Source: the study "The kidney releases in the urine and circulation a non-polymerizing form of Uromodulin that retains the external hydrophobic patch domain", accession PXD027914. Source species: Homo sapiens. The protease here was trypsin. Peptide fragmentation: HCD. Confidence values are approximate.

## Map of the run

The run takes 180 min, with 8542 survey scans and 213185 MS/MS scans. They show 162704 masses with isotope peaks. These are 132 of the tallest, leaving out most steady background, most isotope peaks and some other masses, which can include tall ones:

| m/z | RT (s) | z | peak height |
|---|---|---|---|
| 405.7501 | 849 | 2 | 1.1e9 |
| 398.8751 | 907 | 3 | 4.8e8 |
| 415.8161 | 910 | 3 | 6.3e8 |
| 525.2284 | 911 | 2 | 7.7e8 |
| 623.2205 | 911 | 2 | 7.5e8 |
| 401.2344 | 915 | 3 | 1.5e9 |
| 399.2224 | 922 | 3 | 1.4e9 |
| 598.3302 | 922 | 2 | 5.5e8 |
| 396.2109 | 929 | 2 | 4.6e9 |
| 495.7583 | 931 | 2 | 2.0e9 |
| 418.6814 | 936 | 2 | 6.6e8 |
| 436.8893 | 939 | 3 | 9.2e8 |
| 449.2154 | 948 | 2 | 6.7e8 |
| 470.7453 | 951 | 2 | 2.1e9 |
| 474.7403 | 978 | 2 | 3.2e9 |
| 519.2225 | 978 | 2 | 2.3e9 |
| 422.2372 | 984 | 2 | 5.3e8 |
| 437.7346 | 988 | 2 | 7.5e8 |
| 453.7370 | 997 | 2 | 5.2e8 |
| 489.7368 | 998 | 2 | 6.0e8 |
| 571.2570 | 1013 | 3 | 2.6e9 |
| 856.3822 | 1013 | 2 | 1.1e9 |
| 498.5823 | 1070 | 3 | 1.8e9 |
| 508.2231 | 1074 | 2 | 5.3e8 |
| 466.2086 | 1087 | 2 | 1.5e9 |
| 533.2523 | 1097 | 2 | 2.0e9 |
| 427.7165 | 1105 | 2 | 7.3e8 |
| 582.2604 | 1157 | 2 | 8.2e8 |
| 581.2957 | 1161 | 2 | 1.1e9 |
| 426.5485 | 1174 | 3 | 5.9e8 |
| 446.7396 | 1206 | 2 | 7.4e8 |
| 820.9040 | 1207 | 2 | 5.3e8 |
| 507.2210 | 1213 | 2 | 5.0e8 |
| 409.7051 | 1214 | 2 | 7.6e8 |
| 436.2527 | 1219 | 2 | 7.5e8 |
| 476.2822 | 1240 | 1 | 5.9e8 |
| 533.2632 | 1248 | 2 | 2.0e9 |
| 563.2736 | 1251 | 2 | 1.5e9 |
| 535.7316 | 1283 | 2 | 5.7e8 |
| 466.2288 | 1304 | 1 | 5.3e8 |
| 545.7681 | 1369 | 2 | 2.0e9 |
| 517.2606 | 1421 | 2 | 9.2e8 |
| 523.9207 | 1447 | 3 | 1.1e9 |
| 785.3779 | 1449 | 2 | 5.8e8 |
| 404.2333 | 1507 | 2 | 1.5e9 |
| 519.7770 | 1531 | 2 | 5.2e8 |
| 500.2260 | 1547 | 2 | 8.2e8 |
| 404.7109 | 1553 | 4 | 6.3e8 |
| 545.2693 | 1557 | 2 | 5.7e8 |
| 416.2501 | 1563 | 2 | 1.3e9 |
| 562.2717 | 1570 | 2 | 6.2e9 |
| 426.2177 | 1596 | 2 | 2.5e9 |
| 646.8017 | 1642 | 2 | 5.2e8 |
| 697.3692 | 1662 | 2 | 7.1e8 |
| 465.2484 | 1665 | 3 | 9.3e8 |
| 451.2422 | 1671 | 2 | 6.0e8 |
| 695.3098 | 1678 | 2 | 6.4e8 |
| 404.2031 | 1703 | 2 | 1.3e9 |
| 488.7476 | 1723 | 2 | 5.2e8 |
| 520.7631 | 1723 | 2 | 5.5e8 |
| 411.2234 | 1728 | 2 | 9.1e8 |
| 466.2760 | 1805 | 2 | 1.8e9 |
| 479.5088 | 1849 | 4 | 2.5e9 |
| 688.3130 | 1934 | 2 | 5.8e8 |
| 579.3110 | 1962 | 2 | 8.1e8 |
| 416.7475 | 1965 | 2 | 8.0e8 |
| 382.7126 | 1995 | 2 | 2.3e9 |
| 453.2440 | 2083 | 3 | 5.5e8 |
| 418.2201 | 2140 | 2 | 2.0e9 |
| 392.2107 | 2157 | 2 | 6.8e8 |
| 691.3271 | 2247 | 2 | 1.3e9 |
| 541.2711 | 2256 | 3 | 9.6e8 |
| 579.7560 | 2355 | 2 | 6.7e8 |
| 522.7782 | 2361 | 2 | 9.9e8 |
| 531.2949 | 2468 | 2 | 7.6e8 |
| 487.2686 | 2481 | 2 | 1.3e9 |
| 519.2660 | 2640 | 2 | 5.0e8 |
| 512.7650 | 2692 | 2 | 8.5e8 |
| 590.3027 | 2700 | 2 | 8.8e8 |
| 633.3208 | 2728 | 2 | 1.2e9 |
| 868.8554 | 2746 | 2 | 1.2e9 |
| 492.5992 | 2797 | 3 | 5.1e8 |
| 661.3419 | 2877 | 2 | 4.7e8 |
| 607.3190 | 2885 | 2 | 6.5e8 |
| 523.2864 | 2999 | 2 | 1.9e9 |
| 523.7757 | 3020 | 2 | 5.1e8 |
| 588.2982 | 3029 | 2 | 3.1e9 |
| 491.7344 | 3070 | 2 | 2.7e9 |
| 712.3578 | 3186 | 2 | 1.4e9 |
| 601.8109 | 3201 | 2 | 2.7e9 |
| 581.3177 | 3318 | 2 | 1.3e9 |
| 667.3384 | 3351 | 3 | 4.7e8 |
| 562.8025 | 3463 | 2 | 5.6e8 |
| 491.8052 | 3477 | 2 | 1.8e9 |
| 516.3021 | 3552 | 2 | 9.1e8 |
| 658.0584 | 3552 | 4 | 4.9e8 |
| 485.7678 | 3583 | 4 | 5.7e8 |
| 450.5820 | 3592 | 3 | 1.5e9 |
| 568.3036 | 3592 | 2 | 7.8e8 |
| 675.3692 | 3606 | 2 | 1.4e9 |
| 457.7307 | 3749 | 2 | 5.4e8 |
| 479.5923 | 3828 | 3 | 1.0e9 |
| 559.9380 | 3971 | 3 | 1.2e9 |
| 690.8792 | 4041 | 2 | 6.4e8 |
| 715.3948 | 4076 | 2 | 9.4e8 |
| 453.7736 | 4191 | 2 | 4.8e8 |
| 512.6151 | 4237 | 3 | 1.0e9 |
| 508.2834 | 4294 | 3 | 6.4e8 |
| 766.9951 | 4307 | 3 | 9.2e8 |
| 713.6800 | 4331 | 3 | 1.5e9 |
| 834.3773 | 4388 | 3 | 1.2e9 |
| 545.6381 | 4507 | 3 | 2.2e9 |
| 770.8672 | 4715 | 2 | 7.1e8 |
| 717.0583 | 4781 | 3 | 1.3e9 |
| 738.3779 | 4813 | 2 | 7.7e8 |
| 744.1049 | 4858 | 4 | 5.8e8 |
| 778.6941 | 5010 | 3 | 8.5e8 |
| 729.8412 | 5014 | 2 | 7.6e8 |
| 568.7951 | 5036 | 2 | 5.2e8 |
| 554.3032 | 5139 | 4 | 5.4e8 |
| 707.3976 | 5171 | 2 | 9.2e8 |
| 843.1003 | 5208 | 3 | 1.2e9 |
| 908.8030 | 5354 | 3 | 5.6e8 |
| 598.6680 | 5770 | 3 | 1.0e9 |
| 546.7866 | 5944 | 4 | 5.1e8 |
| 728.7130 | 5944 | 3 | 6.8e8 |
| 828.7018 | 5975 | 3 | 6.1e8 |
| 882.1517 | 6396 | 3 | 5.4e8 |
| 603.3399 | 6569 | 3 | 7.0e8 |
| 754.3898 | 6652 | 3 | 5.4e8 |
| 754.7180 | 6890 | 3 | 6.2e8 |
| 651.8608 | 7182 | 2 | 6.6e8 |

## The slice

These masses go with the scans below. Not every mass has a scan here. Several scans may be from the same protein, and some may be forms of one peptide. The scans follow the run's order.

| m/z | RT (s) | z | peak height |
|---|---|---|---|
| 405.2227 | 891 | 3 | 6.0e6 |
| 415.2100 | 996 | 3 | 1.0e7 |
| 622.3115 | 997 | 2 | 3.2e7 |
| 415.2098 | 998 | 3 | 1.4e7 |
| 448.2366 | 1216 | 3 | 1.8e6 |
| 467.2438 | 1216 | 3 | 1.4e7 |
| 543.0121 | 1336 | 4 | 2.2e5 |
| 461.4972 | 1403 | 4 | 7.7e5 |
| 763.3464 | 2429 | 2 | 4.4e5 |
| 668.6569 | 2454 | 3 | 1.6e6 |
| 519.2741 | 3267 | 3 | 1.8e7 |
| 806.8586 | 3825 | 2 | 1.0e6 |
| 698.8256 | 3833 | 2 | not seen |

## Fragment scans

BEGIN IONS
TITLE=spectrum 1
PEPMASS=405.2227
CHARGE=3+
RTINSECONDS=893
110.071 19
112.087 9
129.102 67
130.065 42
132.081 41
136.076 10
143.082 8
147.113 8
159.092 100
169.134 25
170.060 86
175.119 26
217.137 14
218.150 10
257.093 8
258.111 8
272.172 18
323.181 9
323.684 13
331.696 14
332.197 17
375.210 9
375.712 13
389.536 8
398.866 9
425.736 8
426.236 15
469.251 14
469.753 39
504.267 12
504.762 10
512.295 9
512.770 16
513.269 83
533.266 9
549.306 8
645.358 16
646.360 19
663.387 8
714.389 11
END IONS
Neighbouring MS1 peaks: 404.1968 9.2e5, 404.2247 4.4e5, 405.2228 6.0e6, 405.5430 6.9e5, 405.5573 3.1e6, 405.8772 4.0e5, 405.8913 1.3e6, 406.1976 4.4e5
Assigned peaks: 110.071 immonium H; 112.087 immonium R-NH3; 175.119 y1; 512.295 y4; 714.389 y6
Best match: IKEETTSHLR (55%); or KLTATEGPGSPR (5%)
The evidence is split between these peptides.
Protein: a variant or close relative of Kininogen-1 (KNG1, P01042), if the peptide is right

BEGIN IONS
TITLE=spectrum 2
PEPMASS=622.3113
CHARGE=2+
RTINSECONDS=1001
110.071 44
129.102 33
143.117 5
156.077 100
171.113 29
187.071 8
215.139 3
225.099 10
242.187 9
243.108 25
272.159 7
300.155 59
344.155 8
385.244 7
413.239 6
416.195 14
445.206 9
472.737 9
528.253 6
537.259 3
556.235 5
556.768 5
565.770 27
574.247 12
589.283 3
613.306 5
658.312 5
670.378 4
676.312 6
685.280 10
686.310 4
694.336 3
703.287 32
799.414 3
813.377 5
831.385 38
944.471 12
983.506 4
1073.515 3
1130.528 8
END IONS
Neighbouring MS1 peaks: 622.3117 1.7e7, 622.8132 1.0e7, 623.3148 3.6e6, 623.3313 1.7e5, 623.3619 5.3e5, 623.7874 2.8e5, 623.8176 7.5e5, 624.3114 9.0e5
Assigned peaks: 110.071 immonium H; 143.117 a2; 156.077 y1; 171.113 b2; 187.071 GE internal; 225.099 y2-H2O; 242.187 IK internal; 243.108 y2; 272.159 a3; 300.155 b3; 344.155 y3; 385.244 a4; 413.239 b4; 416.195 y7^2; 445.206 y4; 472.737 y8^2; 528.253 y9-H2O^2; 537.259 y9^2; 556.235 y5-H2O; 556.768 y10-H2O^2; 565.770 y10^2; 574.247 y5; 613.306 precursor-H2O^2; 670.378 b6; 685.280 y6-H2O; 703.287 y6; 799.414 b7; 813.377 y7-H2O; 831.385 y7; 944.471 y8; 983.506 b9-H2O; 1073.515 y9; 1130.528 y10
Best match: IGEIKEETTSH (99%)
Protein: a variant or close relative of Kininogen-1 (KNG1, P01042)

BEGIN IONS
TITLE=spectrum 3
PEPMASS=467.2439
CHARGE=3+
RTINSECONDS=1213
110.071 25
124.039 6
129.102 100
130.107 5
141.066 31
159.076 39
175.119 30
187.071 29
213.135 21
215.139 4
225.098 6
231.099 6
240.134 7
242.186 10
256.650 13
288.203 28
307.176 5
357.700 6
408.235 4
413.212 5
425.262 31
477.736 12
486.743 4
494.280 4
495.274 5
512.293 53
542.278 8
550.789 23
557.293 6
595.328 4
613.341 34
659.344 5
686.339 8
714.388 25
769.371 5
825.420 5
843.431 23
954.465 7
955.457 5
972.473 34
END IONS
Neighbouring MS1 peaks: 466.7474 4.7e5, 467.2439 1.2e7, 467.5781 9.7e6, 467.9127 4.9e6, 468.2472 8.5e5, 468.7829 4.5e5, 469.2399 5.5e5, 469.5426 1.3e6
Assigned peaks: 110.071 immonium H; 159.076 a2; 175.119 y1; 187.071 b2; 213.135 y3^2; 225.098 SH internal; 231.099 ET internal; 242.186 IK internal; 256.650 y4^2; 288.203 y2; 307.176 y5^2; 357.700 y6^2; 408.235 y3-NH3; 413.212 y7-H2O^2; 425.262 y3; 477.736 y8-H2O^2; 486.743 y8^2; 494.280 y4-H2O; 512.293 y4; 542.278 y9-NH3^2; 550.789 y9^2; 557.293 b5; 595.328 y5-H2O; 613.341 y5; 686.339 b6; 714.388 y6; 769.371 b7-H2O; 825.420 y7-H2O; 843.431 y7; 954.465 y8-H2O; 955.457 y8-NH3; 972.473 y8
Best match: GEIKEETTSHLR (99%)
Protein: a variant or close relative of Kininogen-1 (KNG1, P01042)

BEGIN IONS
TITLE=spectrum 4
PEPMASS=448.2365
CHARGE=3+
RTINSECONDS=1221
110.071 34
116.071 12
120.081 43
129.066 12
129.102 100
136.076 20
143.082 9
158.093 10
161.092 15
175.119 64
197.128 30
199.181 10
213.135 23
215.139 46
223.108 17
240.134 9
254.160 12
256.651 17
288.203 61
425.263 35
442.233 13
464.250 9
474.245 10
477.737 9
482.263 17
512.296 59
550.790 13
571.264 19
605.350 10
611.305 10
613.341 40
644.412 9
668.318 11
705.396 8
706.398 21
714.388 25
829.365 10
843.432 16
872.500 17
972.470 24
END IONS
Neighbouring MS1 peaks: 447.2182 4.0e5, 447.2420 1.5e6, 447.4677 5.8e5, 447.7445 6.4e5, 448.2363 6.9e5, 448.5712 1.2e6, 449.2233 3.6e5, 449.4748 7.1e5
Against scan 3, the neutral mass is about 57.02 Da lighter. The two peak together, so the shorter may have broken off the longer in the ion source. Shared peaks include that scan's y3^2, y4, y4^2, y5, y6, y7, y8 and y9^2.
Assigned peaks: 110.071 immonium H; 158.093 y1-NH3; 175.119 y1; 213.135 y3^2; 215.139 a2; 256.651 y4^2; 288.203 y2; 425.263 y3; 442.233 precursor-H2O^3; 477.737 y8-H2O^2; 482.263 b4-H2O; 512.296 y4; 550.790 y9^2; 611.305 b5-H2O; 613.341 y5; 714.388 y6; 843.432 y7; 972.470 y8
Best match: EIKEETTSHLR (99%)
Protein: a variant or close relative of Kininogen-1 (KNG1, P01042)

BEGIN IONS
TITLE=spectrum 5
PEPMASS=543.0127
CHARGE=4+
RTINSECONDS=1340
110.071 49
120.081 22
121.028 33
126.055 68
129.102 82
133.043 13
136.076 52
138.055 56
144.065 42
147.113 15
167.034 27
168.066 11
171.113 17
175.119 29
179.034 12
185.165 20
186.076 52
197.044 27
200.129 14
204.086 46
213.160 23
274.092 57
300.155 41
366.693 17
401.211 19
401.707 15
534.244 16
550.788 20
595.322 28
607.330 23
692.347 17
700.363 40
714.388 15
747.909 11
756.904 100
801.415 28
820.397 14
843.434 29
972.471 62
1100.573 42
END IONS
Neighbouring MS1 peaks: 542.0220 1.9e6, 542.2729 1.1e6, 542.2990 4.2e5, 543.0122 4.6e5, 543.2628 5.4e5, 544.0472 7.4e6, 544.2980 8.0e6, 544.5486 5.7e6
Assigned peaks: 110.071 immonium H; 138.055 HexNAc fragment; 144.065 HexNAc fragment; 168.066 HexNAc-2H2O; 171.113 b2; 175.119 y1; 186.076 HexNAc-H2O; 204.086 HexNAc; 274.092 NeuAc-H2O; 300.155 b3; 550.788 y9^2; 607.330 y10^2; 700.363 y12^2; 714.388 y6; 756.904 Y0^2; 843.434 y7; 972.471 y8; 1100.573 y9
Best match: IGEIKEETTSHLR with O-linked sugar of composition HexNAc1Hex1NeuAc1 (+656.228 Da) (unlocalised) (90%)
Protein: a variant or close relative of Kininogen-1 (KNG1, P01042)

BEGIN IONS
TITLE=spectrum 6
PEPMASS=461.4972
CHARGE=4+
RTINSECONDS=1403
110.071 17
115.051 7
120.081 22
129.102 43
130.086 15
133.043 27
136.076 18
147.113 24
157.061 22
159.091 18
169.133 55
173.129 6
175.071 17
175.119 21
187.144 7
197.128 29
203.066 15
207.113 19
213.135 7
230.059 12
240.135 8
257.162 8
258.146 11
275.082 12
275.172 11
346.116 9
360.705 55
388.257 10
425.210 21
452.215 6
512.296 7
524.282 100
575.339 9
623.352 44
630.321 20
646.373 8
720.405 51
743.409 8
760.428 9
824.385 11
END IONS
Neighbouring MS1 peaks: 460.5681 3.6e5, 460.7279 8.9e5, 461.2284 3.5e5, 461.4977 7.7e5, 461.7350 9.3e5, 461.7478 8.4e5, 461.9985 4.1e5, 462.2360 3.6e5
Against scan 3, this peptide measures about 443.25 Da heavier. Shared peaks include scan 3's y1, y3^2 and y4. Moved by the same mass: that scan's b2 to 630.321 (b6 here).
Assigned peaks: 110.071 immonium H; 157.061 b2-H2O; 175.071 b2; 175.119 y1; 213.135 y3^2; 512.296 y4; 630.321 b6; 743.409 b7
Best match: SSRIGEIKEETTSHLR (90%)
Protein: a variant or close relative of Kininogen-1 (KNG1, P01042)

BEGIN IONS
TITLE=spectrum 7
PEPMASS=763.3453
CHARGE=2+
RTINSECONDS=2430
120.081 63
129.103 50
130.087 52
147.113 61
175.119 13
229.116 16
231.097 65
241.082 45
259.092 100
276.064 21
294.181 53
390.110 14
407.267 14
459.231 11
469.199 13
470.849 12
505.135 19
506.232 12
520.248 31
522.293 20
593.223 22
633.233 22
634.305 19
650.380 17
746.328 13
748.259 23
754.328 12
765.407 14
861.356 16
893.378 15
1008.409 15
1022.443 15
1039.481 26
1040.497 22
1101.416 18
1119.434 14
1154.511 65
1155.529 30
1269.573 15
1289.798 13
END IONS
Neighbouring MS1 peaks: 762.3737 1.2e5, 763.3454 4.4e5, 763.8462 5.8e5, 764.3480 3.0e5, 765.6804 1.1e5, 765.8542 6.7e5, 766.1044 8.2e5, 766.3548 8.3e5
Assigned peaks: 120.081 immonium F; 129.103 y1-H2O; 130.087 y1-NH3; 147.113 y1; 229.116 ID internal; 231.097 a2; 241.082 b2-H2O; 259.092 b2; 276.064 DC(+57.02) internal; 294.181 y2; 390.110 DC(+57.02)N internal; 407.267 y3; 469.199 b4-H2O; 505.135 DC(+57.02)ND internal; 520.248 y8^2; 522.293 y4; 634.305 y10^2; 650.380 y5; 754.328 precursor-H2O^2; 765.407 y6; 1022.443 y8-NH3; 1039.481 y8; 1101.416 b9-H2O; 1119.434 b9; 1154.511 y9
Best match: EEIDC(+57.02)NDKDLFK (99%)
Protein: Kininogen-1 (KNG1, P01042)

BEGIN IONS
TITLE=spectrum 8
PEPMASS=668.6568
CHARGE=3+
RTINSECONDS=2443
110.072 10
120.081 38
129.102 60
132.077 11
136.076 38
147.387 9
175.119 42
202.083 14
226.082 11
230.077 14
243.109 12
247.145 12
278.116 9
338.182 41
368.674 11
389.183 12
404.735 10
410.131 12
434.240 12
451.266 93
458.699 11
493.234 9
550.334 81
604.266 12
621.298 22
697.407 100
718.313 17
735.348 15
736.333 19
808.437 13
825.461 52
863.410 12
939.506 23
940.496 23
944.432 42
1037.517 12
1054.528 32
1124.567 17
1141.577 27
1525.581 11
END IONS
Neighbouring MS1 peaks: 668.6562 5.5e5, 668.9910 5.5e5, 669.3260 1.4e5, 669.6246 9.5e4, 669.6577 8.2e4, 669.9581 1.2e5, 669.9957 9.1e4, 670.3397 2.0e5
Assigned peaks: 120.081 immonium F; 136.076 immonium Y; 175.119 y1; 202.083 NS internal; 230.077 N(+0.98)N internal; 243.109 QN internal; 247.145 FV internal; 278.116 YN internal; 338.182 y2; 389.183 b3-NH3; 434.240 y3-NH3; 451.266 y3; 493.234 b4; 550.334 y4; 604.266 b5-NH3; 621.298 b5; 697.407 y5; 718.313 b6-NH3; 735.348 b6; 808.437 y6-NH3; 825.461 y6; 863.410 b7; 939.506 y7; 1037.517 y8-NH3; 1054.528 y8; 1141.577 y9
Best match: KYNSQNQSN(+0.98)NQFVLYR (55%); or KYNSQNQSNN(+0.98)QFVLYR (45%)
The fragments leave the site open.
Protein: Kininogen-1 (KNG1, P01042)

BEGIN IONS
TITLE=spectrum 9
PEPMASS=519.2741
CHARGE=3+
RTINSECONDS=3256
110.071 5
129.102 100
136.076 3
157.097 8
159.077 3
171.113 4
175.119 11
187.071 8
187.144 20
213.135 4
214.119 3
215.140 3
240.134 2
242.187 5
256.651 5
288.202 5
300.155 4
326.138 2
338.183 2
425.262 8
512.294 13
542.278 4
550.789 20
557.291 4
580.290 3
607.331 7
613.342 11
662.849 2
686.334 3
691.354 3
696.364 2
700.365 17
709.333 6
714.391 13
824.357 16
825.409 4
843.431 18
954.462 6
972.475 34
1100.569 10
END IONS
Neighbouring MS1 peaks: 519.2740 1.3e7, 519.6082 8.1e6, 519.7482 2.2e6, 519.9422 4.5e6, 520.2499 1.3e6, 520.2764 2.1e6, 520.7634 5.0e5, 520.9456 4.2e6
Against scan 3, the neutral mass is about 156.09 Da heavier. The peaks in common include that scan's y3^2, y4, y4^2, y5, y6, y7, y8 and y9^2.
Assigned peaks: 110.071 immonium H; 129.102 a1; 157.097 b1; 159.077 GE-CO internal; 175.119 y1; 187.071 GE internal; 213.135 y3^2; 214.119 b2; 242.187 IK internal; 256.651 y4^2; 288.202 y2; 300.155 GEI internal; 338.183 SHL internal; 425.262 y3; 512.294 y4; 542.278 y9-NH3^2; 550.789 y9^2; 607.331 y10^2; 613.342 y5; 662.849 y11-H2O^2; 691.354 b12^2; 700.365 y12^2; 714.391 y6; 843.431 y7; 954.462 y8-H2O; 972.475 y8; 1100.569 y9
Best match: (+43.01)-IGEIKEETTSHLR (90%)
Protein: a variant or close relative of Kininogen-1 (KNG1, P01042)

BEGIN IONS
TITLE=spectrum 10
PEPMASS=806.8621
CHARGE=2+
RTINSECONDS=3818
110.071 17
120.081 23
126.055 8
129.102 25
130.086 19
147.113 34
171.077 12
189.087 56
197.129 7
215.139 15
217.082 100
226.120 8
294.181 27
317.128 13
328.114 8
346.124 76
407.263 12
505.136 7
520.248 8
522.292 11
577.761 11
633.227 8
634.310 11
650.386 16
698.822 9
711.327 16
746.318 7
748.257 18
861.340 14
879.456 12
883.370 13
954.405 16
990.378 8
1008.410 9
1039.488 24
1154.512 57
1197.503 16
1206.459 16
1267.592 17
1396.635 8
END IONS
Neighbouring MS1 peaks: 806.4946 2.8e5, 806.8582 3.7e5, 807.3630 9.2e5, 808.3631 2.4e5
Against scan 7, the neutral mass is about 87.03 Da heavier. Recurring here: that scan's y1, y2, y3, y4, y5, y8, y8^2 and y9. Moved by the same mass: scan 7's b2 to 346.124 (b3 here), b9 to 1206.459 (b10 here).
Assigned peaks: 120.081 immonium F; 129.102 y1-H2O; 130.086 y1-NH3; 147.113 y1; 189.087 a2; 217.082 b2; 294.181 y2; 328.114 b3-H2O; 346.124 b3; 407.263 y3; 505.136 DC(+57.02)ND internal; 520.248 y8^2; 522.292 y4; 577.761 y9^2; 650.386 y5; 698.822 y11^2; 879.456 y7; 1039.488 y8; 1154.512 y9; 1206.459 b10; 1267.592 y10; 1396.635 y11
Best match: SEEIDC(+57.02)NDKDLFK (99%)
Protein: Kininogen-1 (KNG1, P01042)

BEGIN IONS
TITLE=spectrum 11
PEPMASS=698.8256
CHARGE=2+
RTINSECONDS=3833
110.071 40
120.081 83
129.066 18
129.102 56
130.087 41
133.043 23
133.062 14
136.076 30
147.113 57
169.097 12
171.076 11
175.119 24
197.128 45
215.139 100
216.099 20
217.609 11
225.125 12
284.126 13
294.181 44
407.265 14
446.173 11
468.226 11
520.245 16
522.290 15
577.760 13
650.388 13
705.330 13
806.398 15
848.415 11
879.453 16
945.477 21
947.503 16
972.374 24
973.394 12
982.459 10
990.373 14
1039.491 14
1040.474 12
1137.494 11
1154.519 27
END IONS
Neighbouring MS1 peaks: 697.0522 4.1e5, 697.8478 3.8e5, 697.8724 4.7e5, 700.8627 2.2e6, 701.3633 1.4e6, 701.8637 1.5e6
Relative to scan 7, this peptide measures about 129.04 Da lighter. Recurring here: scan 7's y1, y2, y3, y4, y5, y8, y8^2 and y9. Shifted by that mass: scan 7's b9 to 990.373 (b8 here).
Assigned peaks: 120.081 immonium F; 129.102 y1-H2O; 130.087 y1-NH3; 133.043 immonium C(cam); 147.113 y1; 215.139 a2; 225.125 b2-H2O; 294.181 y2; 407.265 y3; 520.245 y8^2; 522.290 y4; 577.760 y9^2; 650.388 y5; 879.453 y7; 972.374 b8-H2O; 990.373 b8; 1039.491 y8; 1137.494 y9-NH3; 1154.519 y9
Best match: EIDC(+57.02)NDKDLFK (99%)
Protein: Kininogen-1 (KNG1, P01042)

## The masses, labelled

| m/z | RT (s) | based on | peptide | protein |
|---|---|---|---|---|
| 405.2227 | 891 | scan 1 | IKEETTSHLR (uncertain) | a variant or close relative of KNG1, if the peptide is right |
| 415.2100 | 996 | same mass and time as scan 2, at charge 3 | IGEIKEETTSH | a variant or close relative of KNG1 |
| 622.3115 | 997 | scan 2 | IGEIKEETTSH | a variant or close relative of KNG1 |
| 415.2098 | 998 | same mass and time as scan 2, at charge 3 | IGEIKEETTSH | a variant or close relative of KNG1 |
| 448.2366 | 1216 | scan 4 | EIKEETTSHLR | a variant or close relative of KNG1 |
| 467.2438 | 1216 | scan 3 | GEIKEETTSHLR | a variant or close relative of KNG1 |
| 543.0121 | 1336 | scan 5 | IGEIKEETTSHLR plus O-linked sugar of composition HexNAc1Hex1NeuAc1 (+656.228 Da), site not determined | a variant or close relative of KNG1 |
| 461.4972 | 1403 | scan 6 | SSRIGEIKEETTSHLR | a variant or close relative of KNG1 |
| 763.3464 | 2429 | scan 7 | EEIDC(+57.02)NDKDLFK | KNG1 |
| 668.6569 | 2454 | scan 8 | KYNSQNQSN(+0.98)NQFVLYR (site uncertain) | KNG1 |
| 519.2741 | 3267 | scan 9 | (+43.01)-IGEIKEETTSHLR | a variant or close relative of KNG1 |
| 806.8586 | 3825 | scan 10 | SEEIDC(+57.02)NDKDLFK | KNG1 |
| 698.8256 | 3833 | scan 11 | EIDC(+57.02)NDKDLFK | KNG1 |

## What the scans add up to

- Scans 2, 3, 4, 5, 6, 7, 8, 9, 10 and 11: 9 peptides of Kininogen-1 (KNG1, P01042) or of its close relatives. Scan 1 may belong here too.